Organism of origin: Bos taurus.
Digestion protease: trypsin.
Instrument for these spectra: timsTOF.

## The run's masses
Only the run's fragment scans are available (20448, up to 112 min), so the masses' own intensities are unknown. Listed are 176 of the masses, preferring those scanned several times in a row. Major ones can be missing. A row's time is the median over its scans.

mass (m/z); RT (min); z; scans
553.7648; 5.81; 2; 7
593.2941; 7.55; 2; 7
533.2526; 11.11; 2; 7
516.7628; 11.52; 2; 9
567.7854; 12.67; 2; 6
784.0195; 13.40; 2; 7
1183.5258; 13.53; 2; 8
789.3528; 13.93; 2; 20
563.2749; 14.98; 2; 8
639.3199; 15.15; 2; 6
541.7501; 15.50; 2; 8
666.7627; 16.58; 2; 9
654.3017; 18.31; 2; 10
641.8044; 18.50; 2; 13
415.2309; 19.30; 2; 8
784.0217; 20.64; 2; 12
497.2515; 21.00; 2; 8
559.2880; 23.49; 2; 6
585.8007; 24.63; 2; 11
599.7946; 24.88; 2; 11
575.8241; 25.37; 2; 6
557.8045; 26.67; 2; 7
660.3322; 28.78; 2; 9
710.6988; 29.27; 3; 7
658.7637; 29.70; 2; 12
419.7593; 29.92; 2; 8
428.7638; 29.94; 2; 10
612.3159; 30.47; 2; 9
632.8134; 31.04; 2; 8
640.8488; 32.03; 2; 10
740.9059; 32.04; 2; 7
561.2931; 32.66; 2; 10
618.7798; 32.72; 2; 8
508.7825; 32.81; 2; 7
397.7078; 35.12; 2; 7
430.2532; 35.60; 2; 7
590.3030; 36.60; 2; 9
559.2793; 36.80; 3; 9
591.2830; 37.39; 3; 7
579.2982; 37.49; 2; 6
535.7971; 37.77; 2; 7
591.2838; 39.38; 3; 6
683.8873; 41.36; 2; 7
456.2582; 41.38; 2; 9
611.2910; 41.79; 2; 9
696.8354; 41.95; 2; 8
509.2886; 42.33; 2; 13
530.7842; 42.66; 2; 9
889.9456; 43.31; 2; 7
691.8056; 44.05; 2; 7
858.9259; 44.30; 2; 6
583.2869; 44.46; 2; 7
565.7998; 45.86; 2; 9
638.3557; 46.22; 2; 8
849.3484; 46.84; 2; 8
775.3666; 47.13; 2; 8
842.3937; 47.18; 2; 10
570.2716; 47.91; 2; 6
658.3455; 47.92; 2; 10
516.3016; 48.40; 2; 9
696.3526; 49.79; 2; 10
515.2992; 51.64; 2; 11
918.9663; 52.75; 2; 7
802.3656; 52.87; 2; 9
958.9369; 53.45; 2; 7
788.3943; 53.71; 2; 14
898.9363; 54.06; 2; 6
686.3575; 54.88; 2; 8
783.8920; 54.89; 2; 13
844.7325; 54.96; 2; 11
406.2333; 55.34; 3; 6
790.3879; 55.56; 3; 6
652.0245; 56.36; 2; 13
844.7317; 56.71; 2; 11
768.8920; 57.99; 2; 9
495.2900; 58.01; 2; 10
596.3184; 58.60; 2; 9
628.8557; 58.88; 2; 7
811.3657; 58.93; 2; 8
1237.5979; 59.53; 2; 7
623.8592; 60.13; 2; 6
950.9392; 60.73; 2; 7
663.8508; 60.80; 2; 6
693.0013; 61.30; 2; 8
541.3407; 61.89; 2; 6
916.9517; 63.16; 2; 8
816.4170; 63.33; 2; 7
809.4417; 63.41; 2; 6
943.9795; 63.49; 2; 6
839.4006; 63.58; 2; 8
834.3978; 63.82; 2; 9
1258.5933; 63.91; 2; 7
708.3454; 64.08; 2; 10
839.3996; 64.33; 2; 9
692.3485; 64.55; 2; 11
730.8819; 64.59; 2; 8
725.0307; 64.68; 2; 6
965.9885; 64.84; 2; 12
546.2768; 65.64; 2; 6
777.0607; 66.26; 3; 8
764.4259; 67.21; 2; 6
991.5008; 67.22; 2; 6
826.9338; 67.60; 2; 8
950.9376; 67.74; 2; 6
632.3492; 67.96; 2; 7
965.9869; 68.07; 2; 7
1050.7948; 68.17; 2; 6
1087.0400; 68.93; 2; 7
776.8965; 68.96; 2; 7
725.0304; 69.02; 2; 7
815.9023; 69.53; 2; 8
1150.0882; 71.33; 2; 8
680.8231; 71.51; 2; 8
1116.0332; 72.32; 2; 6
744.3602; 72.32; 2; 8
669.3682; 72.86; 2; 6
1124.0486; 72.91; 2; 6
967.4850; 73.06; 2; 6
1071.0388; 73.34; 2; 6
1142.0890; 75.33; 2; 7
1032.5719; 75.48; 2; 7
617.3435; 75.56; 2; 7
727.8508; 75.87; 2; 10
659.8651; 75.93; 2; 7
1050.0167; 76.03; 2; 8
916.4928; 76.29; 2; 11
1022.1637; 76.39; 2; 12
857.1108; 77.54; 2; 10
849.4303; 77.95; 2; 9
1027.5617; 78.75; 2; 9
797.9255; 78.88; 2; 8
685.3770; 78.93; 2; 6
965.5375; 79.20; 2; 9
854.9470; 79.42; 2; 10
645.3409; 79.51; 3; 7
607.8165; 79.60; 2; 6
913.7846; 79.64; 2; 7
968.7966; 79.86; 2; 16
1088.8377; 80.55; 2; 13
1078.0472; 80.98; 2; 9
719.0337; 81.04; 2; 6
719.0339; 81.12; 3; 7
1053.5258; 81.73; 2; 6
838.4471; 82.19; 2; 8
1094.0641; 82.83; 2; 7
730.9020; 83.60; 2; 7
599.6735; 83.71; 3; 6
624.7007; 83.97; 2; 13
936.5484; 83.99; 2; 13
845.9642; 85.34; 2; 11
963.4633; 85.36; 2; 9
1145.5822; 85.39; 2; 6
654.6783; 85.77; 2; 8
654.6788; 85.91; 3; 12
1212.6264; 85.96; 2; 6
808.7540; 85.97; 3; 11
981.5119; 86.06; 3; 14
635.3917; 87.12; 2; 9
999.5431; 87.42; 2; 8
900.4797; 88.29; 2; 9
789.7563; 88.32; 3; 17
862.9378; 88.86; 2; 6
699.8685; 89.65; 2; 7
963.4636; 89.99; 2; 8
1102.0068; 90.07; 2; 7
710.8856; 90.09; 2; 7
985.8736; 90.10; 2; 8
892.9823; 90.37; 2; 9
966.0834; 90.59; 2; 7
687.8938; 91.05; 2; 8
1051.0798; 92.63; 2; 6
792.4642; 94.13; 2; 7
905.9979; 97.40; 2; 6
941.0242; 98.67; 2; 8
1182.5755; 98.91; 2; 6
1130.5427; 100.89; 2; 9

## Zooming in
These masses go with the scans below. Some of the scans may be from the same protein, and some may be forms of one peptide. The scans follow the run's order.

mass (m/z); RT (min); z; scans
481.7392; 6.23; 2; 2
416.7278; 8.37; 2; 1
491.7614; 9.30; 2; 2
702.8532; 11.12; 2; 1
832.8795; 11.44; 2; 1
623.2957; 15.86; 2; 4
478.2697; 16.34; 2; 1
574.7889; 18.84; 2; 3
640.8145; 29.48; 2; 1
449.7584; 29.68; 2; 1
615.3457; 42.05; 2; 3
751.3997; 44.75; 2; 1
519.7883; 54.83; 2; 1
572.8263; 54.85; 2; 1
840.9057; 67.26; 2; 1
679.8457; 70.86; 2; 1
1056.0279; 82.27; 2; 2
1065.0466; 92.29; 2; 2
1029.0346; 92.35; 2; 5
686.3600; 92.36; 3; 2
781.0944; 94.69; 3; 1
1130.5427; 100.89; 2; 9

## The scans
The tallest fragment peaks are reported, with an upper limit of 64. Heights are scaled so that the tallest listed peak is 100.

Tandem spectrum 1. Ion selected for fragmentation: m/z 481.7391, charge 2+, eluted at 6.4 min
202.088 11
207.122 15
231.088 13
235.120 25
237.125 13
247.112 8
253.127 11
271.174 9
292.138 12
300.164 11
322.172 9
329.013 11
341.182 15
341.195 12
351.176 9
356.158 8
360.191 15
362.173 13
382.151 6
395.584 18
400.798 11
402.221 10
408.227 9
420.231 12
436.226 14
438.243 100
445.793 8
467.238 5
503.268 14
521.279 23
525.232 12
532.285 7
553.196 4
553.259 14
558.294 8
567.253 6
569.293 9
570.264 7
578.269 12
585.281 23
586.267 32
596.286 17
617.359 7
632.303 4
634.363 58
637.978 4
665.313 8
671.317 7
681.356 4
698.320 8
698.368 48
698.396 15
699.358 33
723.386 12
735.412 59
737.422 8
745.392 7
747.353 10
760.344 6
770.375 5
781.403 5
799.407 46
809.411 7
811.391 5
Peptide call: YTLM[+15.9949]PHGK (prob. 99%)
Protein: NACHT domain-containing protein (LOC100301263, G3N2C1)
Fragment assignments: a(2) = 237.125, b(2)-18 = 247.112, int PHG = 292.138, y(3) = 341.195, b(3)-18 = 360.191, int TLM[+15.9949] = 362.173, int M[+15.9949]PH = 382.151, y(4)-18 = 420.231, y(4) = 438.243, y(5)-64 = 521.279, b(4) = 525.232, b(5)-64 = 558.294, y(5) = 585.281, y(6)-64 = 634.363, y(6) = 698.368, y(7)-64 = 735.412, y(7)-18 = 781.403, y(7) = 799.407

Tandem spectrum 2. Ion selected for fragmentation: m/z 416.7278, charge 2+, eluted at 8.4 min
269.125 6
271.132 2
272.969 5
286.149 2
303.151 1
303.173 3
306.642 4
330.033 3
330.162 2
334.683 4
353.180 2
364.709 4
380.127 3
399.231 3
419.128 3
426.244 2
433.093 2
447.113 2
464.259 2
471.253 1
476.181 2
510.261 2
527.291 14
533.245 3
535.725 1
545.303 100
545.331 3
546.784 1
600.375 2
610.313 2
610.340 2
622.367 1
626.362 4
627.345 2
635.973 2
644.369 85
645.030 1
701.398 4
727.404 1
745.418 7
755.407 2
Peptide call: STVEIQR (prob. 99%)
Protein: NACHT domain-containing protein (LOC100301263, G3N2C1)
Fragment assignments: y(2)-17 = 286.149, y(2) = 303.173, y(3)-17 = 399.231, y(4)-18 = 527.291, y(4) = 545.303, y(5)-18 = 626.362, y(5)-17 = 627.345, y(5) = 644.369, y(6)-18 = 727.404, y(6) = 745.418

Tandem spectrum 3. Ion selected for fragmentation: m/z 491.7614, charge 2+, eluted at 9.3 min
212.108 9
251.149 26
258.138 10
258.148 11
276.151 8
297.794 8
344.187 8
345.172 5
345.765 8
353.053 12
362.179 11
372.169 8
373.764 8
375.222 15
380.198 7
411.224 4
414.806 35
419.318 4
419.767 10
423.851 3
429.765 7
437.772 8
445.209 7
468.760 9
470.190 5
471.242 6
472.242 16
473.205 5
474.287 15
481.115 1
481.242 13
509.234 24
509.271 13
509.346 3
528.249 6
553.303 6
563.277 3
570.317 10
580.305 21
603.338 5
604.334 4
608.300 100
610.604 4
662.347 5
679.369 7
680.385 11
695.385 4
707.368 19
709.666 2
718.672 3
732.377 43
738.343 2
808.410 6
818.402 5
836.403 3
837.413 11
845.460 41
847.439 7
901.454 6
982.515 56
Peptide call: HLEEVVEK (prob. 99%)
Protein: Ribosome binding protein 1 (RRBP1, F1MDC1)
Fragment assignments: b(2) = 251.149, y(2)-18 = 258.148, y(2) = 276.151, b(3)-18 = 362.179, y(3) = 375.222, b(3) = 380.198, int LEEV = 471.242, y(4) = 474.287, b(4) = 509.234, a(5) = 580.305, y(5) = 603.338, b(5) = 608.300, a(6) = 679.369, b(6) = 707.368, y(6) = 732.377, a(7) = 808.410, b(7)-18 = 818.402, b(7) = 836.403, y(7) = 845.460, prec = 982.515

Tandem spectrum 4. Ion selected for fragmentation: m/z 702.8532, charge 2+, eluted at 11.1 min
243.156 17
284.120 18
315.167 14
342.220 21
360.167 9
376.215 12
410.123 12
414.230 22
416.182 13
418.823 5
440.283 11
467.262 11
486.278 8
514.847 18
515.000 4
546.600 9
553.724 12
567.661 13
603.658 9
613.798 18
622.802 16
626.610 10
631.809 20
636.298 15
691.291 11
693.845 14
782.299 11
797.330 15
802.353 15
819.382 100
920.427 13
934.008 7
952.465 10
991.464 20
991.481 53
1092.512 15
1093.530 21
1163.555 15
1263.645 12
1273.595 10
Peptide call: AAVATATGQEEASAK (prob. 99%)
Protein: Protein phosphatase 1 regulatory subunit 21 (PPP1R21, A5D7H6)
Fragment assignments: y(4) = 376.215, b(5) = 414.230, b(6)-18 = 467.262, y(13)-18^2 = 622.802, y(13)^2 = 631.809, prec-18^2 = 693.845, y(8)-17 = 802.353, y(8) = 819.382, y(9) = 920.427, y(10) = 991.464, y(11) = 1092.512, y(12) = 1163.555

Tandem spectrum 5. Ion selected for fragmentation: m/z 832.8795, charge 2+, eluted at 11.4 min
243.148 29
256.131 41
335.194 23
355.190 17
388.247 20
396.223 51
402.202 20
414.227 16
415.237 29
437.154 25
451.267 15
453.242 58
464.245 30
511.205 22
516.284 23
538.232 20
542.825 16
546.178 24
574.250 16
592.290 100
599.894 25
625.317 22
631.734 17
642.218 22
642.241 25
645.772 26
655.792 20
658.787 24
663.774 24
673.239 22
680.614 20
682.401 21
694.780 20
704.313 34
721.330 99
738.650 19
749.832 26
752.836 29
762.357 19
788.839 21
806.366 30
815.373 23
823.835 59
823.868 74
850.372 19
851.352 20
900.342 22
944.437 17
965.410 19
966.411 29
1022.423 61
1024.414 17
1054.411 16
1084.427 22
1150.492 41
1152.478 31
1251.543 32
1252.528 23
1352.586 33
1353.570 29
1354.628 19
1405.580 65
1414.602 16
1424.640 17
Peptide call: AAVATTQGDEEGAETSK (prob. 99%)
Protein: Nucleolar complex protein 2 homolog (NOC2L, Q3SYU1)
Fragment assignments: y(3) = 335.194, b(5)-18 = 396.223, int ATTQ = 402.202, b(5) = 414.227, y(6) = 592.290, y(7)-17 = 704.313, y(7) = 721.330, y(15)-18^2 = 752.836, y(16)-17^2 = 788.839, prec-18^2 = 823.868, y(8) = 850.372, b(10) = 944.437, y(9) = 965.410, y(10) = 1022.423, y(11) = 1150.492, y(12) = 1251.543, y(13) = 1352.586, y(14)-18 = 1405.580, b(15)-17 = 1414.602

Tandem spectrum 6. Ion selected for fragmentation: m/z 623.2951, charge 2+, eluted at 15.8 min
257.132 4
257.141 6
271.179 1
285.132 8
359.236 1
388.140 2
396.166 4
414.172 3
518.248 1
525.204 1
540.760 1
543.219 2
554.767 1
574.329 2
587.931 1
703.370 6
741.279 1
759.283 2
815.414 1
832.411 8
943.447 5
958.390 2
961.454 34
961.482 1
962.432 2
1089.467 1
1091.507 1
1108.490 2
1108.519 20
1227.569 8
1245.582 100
Peptide call: HFEEESQALR (prob. 99%)
Protein: NACHT domain-containing protein (LOC100301263, G3N2C1)
Fragment assignments: a(2) = 257.141, y(2)-17 = 271.179, b(2) = 285.132, y(3) = 359.236, b(3)-18 = 396.166, b(3) = 414.172, b(4)-18 = 525.204, b(4) = 543.219, y(9)^2 = 554.767, y(5) = 574.329, y(6) = 703.370, b(6)-18 = 741.279, b(6) = 759.283, y(7) = 832.411, y(8)-18 = 943.447, b(8) = 958.390, y(8) = 961.454, y(9)-17 = 1091.507, y(9) = 1108.519, prec = 1245.582

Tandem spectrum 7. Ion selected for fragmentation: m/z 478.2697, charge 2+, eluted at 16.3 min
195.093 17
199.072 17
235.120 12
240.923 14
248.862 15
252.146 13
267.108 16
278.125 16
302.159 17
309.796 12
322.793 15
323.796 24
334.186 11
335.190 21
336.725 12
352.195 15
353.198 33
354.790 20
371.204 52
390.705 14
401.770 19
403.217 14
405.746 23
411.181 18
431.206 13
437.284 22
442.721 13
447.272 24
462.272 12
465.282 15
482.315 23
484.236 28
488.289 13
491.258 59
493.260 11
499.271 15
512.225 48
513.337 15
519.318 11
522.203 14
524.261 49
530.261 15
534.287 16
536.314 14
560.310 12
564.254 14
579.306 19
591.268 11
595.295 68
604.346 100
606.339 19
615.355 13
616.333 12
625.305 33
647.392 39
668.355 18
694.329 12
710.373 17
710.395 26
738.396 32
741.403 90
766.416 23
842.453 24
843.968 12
Peptide call: LTHLC[+57.0215]LAK (prob. 99%)
Protein: NACHT domain-containing protein (LOC100301263, G3N2C1)
Fragment assignments: b(3)-18 = 334.186, b(3) = 352.195, y(6)^2 = 371.204, int HLC[+57.0215] = 411.181, a(4) = 437.284, b(4)-18 = 447.272, b(4) = 465.282, y(4) = 491.258, int THLC[+57.0215] = 512.225, int HLC[+57.0215]L = 524.261, y(5) = 604.346, b(5) = 625.305, a(6) = 710.395, b(6) = 738.396, y(6) = 741.403, y(7) = 842.453

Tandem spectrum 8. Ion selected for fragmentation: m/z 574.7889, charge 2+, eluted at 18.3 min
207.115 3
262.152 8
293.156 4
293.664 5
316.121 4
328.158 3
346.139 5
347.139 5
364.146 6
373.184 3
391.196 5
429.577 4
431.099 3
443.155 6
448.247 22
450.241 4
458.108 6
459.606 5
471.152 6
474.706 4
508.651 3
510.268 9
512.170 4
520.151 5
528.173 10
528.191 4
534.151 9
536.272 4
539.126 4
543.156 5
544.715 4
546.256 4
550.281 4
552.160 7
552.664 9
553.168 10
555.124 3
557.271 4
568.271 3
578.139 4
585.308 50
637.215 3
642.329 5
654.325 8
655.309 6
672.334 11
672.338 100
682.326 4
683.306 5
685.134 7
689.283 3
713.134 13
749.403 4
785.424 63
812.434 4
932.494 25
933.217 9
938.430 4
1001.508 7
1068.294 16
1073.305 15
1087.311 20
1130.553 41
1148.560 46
Peptide call: ESFLSHSSVR (prob. 99%)
Protein: NACHT domain-containing protein (LOC100301263, G3N2C1)
Fragment assignments: y(5)^2 = 293.156, y(6)-17^2 = 328.158, b(3)-18 = 346.139, b(3) = 364.146, y(4) = 448.247, y(9)^2 = 510.268, b(5)-18 = 546.256, y(5) = 585.308, y(6)-18 = 654.325, y(6)-17 = 655.309, y(6) = 672.338, b(6)-18 = 683.306, y(7) = 785.424, y(8) = 932.494, y(9)-18 = 1001.508, prec = 1148.560

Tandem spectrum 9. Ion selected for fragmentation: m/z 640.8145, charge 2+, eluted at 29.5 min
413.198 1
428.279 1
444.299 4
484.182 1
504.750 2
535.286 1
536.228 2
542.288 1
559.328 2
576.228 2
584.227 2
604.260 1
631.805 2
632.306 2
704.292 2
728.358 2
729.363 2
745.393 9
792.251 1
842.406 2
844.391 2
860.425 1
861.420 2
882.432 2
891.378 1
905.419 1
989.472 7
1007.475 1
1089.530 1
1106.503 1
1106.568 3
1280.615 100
Peptide call: SSVFDGEDLRR (prob. 99%)
Protein: NACHT domain-containing protein (LOC100301263, G3N2C1)
Fragment assignments: y(3) = 444.299, b(5) = 536.228, y(4) = 559.328, prec-18^2 = 631.805, prec-17^2 = 632.306, b(7)-18 = 704.292, y(6)-17 = 728.358, y(6) = 745.393, y(7)-18 = 842.406, y(7) = 860.425, y(8)-18 = 989.472, y(8) = 1007.475, y(9)-17 = 1089.530, b(10) = 1106.503, y(9) = 1106.568, prec = 1280.615

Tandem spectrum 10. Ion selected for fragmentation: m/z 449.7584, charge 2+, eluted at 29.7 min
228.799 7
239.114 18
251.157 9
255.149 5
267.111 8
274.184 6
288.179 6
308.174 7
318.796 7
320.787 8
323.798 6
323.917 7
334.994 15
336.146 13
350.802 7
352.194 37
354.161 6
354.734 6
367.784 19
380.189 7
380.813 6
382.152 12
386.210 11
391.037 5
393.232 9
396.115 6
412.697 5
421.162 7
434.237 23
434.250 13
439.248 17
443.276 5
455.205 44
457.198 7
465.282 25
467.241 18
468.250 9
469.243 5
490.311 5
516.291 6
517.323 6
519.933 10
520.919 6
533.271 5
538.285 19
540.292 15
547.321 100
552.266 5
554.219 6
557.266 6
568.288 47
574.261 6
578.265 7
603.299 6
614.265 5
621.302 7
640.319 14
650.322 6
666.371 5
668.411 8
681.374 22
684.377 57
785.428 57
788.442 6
Compared with scan 7, this peptide measures about 57.02 Da lighter. Recurring here: that scan's b(3) and b(4). Shifted by that mass: that scan's b(5) to 568.288, b(6) to 681.374, y(4) to 434.237, y(5) to 547.321, y(6) to 684.377.
Peptide call: LTHLCLAK (prob. 99%)
Protein: NACHT domain-containing protein (LOC100301263, G3N2C1)
Fragment assignments: b(3) = 352.194, y(4) = 434.237, int THLC = 455.205, b(4) = 465.282, int HLCL = 467.241, a(5) = 540.292, y(5) = 547.321, b(5) = 568.288, b(6) = 681.374, y(6) = 684.377, y(7) = 785.428

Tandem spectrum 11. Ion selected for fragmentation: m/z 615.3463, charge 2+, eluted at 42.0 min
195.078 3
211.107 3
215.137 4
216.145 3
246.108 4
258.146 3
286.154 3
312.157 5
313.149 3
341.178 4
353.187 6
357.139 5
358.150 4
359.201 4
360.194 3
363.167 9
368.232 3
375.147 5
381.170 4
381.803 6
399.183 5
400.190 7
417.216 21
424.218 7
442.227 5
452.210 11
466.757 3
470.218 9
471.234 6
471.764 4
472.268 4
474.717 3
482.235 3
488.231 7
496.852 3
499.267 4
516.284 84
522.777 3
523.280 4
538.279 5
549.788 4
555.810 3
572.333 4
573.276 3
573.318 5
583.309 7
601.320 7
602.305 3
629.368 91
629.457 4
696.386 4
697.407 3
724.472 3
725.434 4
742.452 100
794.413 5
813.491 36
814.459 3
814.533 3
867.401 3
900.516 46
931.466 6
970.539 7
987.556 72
Peptide call: ELSSALIVNQR (prob. 99%)
Protein: NACHT domain-containing protein (LOC100301263, G3N2C1)
Fragment assignments: a(2) = 215.137, int SSA = 246.108, y(2)-17 = 286.154, b(3)-18 = 312.157, b(4)-18 = 399.183, y(3)-17 = 400.190, y(3) = 417.216, b(5)-18 = 470.218, b(5) = 488.231, y(4)-17 = 499.267, y(4) = 516.284, a(6) = 573.318, b(6)-18 = 583.309, b(6) = 601.320, y(5) = 629.368, b(7)-18 = 696.386, y(6)-17 = 725.434, y(6) = 742.452, y(7) = 813.491, y(8) = 900.516, y(9)-17 = 970.539, y(9) = 987.556

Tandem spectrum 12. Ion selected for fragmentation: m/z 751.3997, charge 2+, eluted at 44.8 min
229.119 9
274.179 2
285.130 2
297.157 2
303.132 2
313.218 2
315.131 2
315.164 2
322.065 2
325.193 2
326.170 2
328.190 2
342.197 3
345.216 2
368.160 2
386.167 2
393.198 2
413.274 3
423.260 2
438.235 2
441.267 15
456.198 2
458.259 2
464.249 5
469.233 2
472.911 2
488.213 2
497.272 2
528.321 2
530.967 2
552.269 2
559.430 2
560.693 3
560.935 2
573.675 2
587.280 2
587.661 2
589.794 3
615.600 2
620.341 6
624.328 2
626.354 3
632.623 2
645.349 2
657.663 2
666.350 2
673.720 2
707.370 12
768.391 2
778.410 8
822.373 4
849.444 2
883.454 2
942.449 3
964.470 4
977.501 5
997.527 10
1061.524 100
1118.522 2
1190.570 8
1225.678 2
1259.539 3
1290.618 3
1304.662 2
Peptide call: VLVEPDAASGVAVM[+15.9949]K (prob. 99%)
Protein: Enoyl-CoA delta isomerase 1, mitochondrial (ECI1, F1MTT7)
Fragment assignments: int ASGV = 315.164, int VEP = 326.170, a(4) = 413.274, b(4)-18 = 423.260, b(4) = 441.267, y(4) = 464.249, y(12)-17^2 = 587.280, y(6) = 620.341, y(7) = 707.370, y(8) = 778.410, y(9) = 849.444, y(10) = 964.470, y(11)-64 = 997.527, y(11) = 1061.524, y(12) = 1190.570

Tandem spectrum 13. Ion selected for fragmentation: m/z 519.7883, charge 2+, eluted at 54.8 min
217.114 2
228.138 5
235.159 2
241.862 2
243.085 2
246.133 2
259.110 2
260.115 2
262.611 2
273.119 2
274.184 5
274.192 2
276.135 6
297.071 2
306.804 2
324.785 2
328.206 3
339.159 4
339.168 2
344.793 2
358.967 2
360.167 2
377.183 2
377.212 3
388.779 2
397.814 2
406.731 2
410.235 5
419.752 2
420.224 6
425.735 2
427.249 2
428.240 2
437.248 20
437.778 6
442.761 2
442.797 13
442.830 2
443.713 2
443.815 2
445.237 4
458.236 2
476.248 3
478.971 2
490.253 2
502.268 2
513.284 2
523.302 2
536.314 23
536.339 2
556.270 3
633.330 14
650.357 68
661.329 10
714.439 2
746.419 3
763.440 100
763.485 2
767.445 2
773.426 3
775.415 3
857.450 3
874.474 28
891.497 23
Peptide call: FQINVYVR (prob. 99%)
Protein: SCARB2 protein (SCARB2, A6QQP4)
Fragment assignments: b(2)-17 = 259.110, y(2) = 274.184, b(2) = 276.135, y(3)-17 = 420.224, y(3) = 437.248, int NVYV = 476.248, y(4) = 536.314, y(5)-17 = 633.330, y(5) = 650.357, y(6)-17 = 746.419, y(6) = 763.440, y(7)-17 = 874.474, y(7) = 891.497

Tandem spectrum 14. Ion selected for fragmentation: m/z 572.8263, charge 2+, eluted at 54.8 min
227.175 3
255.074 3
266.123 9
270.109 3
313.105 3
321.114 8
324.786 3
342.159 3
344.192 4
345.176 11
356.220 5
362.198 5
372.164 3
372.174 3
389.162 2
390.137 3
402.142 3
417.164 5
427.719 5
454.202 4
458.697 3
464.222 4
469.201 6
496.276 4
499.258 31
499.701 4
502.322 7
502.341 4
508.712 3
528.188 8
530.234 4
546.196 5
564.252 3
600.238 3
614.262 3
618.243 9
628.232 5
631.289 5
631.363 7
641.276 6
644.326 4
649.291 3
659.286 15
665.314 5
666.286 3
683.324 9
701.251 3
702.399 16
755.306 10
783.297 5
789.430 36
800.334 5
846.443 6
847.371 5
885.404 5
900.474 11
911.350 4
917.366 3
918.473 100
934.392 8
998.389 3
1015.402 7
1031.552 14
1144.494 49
Peptide call: LIESAEELIK (prob. 99%)
Protein: DnaJ homolog subfamily C member 3 (DNAJC3, Q27968)
Fragment assignments: b(2) = 227.175, b(3) = 356.220, int EEL = 372.174, b(5)-18 = 496.276, y(4) = 502.322, y(5) = 631.363, y(6) = 702.399, y(7) = 789.430, y(8) = 918.473, y(9) = 1031.552

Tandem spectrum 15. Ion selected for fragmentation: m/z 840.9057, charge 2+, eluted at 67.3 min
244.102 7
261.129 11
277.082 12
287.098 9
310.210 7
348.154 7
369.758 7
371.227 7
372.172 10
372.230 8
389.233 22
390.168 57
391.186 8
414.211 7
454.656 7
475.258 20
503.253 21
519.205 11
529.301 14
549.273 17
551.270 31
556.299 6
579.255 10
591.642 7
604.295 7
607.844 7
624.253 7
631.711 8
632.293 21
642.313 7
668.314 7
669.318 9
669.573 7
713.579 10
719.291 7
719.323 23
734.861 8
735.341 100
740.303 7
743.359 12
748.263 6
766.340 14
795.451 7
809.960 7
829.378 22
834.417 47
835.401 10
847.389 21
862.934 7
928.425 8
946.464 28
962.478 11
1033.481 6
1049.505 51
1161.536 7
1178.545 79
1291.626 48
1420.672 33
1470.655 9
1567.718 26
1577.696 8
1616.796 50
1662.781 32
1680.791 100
Peptide call: LM[+15.9949]ELESQVWC[+57.0215]LEK (prob. 90%)
Protein: Ribosome binding protein 1 (RRBP1, F1MDC1)
Fragment assignments: b(2) = 261.129, int M[+15.9949]E = 277.082, y(3)-18 = 371.227, int ELE = 372.172, y(3) = 389.233, b(3) = 390.168, int QVW = 414.211, a(4) = 475.258, b(4) = 503.253, y(4) = 549.273, a(5) = 604.295, b(5) = 632.293, b(6) = 719.323, y(5) = 735.341, b(7)-18 = 829.378, y(6) = 834.417, b(7) = 847.389, b(8) = 946.464, y(7) = 962.478, y(8) = 1049.505, y(9)-17 = 1161.536, y(9) = 1178.545, y(10) = 1291.626, y(11) = 1420.672, y(12) = 1567.718, prec = 1680.791

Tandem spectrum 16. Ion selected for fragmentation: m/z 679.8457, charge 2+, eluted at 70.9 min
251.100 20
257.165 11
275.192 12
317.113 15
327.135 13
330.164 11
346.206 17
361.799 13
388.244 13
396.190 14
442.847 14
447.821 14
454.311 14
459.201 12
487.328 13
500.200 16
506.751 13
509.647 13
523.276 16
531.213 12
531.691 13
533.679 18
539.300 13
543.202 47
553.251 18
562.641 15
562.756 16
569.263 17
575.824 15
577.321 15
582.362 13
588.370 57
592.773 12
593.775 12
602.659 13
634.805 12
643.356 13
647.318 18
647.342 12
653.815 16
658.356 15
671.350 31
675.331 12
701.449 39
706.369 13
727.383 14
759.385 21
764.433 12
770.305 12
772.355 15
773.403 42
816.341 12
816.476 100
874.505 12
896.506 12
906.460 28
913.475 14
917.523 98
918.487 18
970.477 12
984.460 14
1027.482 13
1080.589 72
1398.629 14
Peptide call: DYYTDLSILQK (prob. 99%)
Protein: Apoptotic protease-activating factor 1 (APAF1, A0A3Q1LZZ2)
Fragment assignments: a(2) = 251.100, int TDL = 330.164, b(4) = 543.202, y(5) = 588.370, y(6) = 701.449, y(7) = 816.476, y(8) = 917.523, y(9) = 1080.589

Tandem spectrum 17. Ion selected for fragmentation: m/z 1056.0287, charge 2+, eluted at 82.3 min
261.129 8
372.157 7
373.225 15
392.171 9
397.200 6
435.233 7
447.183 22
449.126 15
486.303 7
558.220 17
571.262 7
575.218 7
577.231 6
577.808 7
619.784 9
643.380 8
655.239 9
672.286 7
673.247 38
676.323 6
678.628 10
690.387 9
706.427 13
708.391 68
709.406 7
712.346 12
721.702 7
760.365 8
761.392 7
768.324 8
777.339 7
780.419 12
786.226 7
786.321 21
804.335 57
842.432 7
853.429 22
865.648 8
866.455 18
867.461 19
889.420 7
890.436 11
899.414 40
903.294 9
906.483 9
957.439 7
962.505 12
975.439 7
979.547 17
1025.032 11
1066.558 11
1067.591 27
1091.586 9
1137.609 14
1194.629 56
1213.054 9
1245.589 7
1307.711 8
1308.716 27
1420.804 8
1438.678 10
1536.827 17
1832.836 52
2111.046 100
Peptide call: ELM[+15.9949]GEDILGASLSAPLTSYK (prob. 99%)
Protein: Leucine--tRNA ligase, cytoplasmic (LARS1, A0A3S5ZPT9)
Fragment assignments: b(3)-18 = 372.157, y(3) = 397.200, b(4) = 447.183, b(5)-18 = 558.220, b(6)-18 = 673.247, y(6)-18 = 690.387, y(6) = 708.391, b(7)-18 = 786.321, b(7) = 804.335, b(8)-64 = 853.429, y(8) = 866.455, y(8) M+1 = 867.461, b(8)-18 = 899.414, y(9)-17 = 962.505, y(9) = 979.547, y(10) = 1066.558, y(11) = 1137.609, y(12) = 1194.629, b(12) = 1245.589, y(13) = 1307.711, y(14) = 1420.804, prec = 2111.046

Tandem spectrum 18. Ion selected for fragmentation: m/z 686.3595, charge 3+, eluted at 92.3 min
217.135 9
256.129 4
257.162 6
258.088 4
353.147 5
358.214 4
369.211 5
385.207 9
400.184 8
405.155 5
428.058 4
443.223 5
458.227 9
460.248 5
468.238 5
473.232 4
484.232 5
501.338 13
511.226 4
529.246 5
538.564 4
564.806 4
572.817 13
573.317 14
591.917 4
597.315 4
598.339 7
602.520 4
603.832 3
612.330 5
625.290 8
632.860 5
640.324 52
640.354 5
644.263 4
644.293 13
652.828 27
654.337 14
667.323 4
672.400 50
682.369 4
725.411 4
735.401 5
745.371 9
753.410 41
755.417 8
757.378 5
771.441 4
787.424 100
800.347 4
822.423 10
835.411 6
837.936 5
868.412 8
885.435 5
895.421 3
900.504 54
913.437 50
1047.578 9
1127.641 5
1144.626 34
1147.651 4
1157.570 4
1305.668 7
Peptide call: LGVDPSALC[+57.0215]PFLDGNILQK (prob. 99%)
Protein: NACHT domain-containing protein (LOC100301263, G3N2C1)
Fragment assignments: int PSA = 256.129, int C[+57.0215]P = 258.088, int PSAL = 369.211, b(4) = 385.207, int C[+57.0215]PF = 405.155, y(4) = 501.338, y(10)^2 = 572.817, y(10)^2 M+1 = 573.317, a(7) = 612.330, b(7) = 640.324, y(11)^2 = 652.828, y(6) = 672.400, a(8) = 725.411, b(8)-18 = 735.401, b(8) = 753.410, y(7) = 787.424, y(16)-18^2 = 885.435, b(9)-18 = 895.421, y(8) = 900.504, b(9) = 913.437, y(9) = 1047.578, y(10) = 1144.626, b(11) = 1157.570

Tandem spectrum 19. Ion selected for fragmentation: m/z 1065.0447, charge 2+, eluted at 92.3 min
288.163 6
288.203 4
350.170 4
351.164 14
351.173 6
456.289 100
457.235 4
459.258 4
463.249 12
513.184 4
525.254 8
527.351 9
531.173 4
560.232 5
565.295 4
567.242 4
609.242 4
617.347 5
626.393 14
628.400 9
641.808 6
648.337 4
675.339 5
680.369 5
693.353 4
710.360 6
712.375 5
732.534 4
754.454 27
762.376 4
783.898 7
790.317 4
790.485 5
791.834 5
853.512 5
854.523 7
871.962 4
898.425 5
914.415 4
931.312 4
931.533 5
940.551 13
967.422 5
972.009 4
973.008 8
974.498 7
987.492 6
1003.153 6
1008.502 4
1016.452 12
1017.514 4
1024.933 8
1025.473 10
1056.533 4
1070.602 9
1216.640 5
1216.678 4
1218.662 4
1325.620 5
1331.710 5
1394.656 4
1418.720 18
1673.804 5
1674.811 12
Peptide call: SVYITFSDFESVQGLPALR (prob. 99%)
Protein: SCARB2 protein (SCARB2, A6QQP4)
Fragment assignments: y(2) = 288.203, b(3) = 350.170, y(4) = 456.289, b(4) = 463.249, y(6) = 626.393, b(6)-18 = 693.353, y(7) = 754.454, y(8) = 853.512, y(9) = 940.551, y(17)^2 = 972.009, prec-17^2 = 1056.533, y(11) = 1216.678, y(12) = 1331.710, y(13) = 1418.720, b(15) = 1673.804

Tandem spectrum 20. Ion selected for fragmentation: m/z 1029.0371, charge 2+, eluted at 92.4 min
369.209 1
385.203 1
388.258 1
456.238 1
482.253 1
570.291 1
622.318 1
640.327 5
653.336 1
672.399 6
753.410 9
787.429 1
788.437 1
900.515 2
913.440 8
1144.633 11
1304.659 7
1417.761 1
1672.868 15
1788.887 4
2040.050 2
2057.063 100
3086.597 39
The same neutral mass as scan 18, at another charge and at about the same time. The peaks in common include scan 18's b(4), b(7), b(8), b(9), y(6), y(7), y(8) and y(10).
Peptide call: LGVDPSALC[+57.0215]PFLDGNILQK (prob. 99%)
Protein: NACHT domain-containing protein (LOC100301263, G3N2C1)
Fragment assignments: int PSAL = 369.209, b(4) = 385.203, y(3) = 388.258, b(5) = 482.253, b(7)-18 = 622.318, b(7) = 640.327, y(6) = 672.399, b(8) = 753.410, y(7) = 787.429, y(7) M+1 = 788.437, y(8) = 900.515, b(9) = 913.440, y(10) = 1144.633, y(11) = 1304.659, y(12) = 1417.761, y(15) = 1672.868, prec = 2057.063

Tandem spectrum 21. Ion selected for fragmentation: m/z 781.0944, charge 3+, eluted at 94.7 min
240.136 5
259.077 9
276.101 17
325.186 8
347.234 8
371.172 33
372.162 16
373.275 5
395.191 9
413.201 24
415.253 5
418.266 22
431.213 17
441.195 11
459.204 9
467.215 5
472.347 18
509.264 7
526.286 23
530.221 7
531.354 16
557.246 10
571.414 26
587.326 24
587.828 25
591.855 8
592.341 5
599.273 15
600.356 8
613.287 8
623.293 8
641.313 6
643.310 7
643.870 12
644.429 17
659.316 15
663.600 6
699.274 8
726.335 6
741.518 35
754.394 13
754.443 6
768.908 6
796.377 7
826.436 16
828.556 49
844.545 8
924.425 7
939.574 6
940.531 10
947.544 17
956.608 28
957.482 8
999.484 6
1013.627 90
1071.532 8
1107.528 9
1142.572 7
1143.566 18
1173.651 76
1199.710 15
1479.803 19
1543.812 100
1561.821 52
Peptide call: SLETLDLGQNAWGQSGIVVLLK (prob. 99%)
Protein: NACHT domain-containing protein (LOC100301263, G3N2C1)
Fragment assignments: int NAW = 372.162, y(3) = 373.275, b(4)-18 = 413.201, b(4) = 431.213, int ETLD = 459.204, y(4) = 472.347, b(5)-18 = 526.286, y(5) = 571.414, y(11)^2 = 600.356, b(6)-18 = 641.313, b(6) = 659.316, y(7) = 741.518, b(7)-18 = 754.394, y(8) = 828.556, y(9)-17 = 939.574, y(9) = 956.608, b(9) = 957.482, y(10) = 1013.627, b(10) = 1071.532, b(11) = 1142.572, y(11) = 1199.710

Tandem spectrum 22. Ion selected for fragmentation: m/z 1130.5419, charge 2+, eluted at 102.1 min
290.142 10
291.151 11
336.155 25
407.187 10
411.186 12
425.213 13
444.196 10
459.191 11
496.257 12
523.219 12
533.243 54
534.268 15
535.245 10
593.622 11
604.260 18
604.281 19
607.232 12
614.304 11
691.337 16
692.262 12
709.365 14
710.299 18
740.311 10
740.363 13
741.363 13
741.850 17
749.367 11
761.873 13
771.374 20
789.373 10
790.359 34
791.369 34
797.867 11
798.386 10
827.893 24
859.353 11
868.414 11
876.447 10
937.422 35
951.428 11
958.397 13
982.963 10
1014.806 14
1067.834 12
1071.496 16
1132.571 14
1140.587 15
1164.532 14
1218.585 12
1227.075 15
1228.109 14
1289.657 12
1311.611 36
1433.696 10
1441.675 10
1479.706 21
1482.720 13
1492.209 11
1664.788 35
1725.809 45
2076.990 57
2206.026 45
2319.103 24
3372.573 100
Peptide call: not identified

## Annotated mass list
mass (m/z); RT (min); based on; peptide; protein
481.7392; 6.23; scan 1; YTLM[+15.9949]PHGK; NACHT domain-containing protein (G3N2C1)
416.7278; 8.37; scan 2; STVEIQR; NACHT domain-containing protein (G3N2C1)
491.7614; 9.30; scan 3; HLEEVVEK; RRBP1
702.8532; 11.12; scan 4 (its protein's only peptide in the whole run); AAVATATGQEEASAK; PPP1R21 (rests on one peptide)
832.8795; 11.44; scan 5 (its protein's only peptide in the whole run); AAVATTQGDEEGAETSK; NOC2L (rests on one peptide)
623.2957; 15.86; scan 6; HFEEESQALR; NACHT domain-containing protein (G3N2C1)
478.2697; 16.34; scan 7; LTHLC[+57.0215]LAK; NACHT domain-containing protein (G3N2C1)
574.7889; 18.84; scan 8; ESFLSHSSVR; NACHT domain-containing protein (G3N2C1)
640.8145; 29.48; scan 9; SSVFDGEDLRR; NACHT domain-containing protein (G3N2C1)
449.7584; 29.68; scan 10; LTHLCLAK; NACHT domain-containing protein (G3N2C1)
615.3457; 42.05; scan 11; ELSSALIVNQR; NACHT domain-containing protein (G3N2C1)
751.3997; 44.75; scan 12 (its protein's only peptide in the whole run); VLVEPDAASGVAVM[+15.9949]K; ECI1 (rests on one peptide)
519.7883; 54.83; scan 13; FQINVYVR; SCARB2
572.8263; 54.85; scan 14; LIESAEELIK; DNAJC3
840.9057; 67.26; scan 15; LM[+15.9949]ELESQVWC[+57.0215]LEK; RRBP1
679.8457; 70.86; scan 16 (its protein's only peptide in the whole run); DYYTDLSILQK; APAF1 (rests on one peptide)
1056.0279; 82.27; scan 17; ELM[+15.9949]GEDILGASLSAPLTSYK; LARS1
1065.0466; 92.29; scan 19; SVYITFSDFESVQGLPALR; SCARB2
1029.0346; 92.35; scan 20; LGVDPSALC[+57.0215]PFLDGNILQK; NACHT domain-containing protein (G3N2C1)
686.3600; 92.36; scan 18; LGVDPSALC[+57.0215]PFLDGNILQK; NACHT domain-containing protein (G3N2C1)
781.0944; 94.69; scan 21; SLETLDLGQNAWGQSGIVVLLK; NACHT domain-containing protein (G3N2C1)
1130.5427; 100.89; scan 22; unassigned; -

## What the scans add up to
- Scans 1, 2, 6, 7, 8, 9, 10, 11, 18, 20 and 21: 9 peptides of NACHT domain-containing protein (LOC100301263, G3N2C1). These scans cover residues 237-246, 334-363, 462-469, 584-593, 737-755, 860-881 and 900-906 of its 937 residues.
- Scans 3 and 15: 2 peptides of Ribosome binding protein 1 (RRBP1, F1MDC1). These scans cover residues 1138-1150 and 1325-1332 of its 1551 residues.
- Scans 13 and 19: 2 peptides of SCARB2 protein (SCARB2, A6QQP4). These scans cover residues 276-294 and 383-390 of its 478 residues.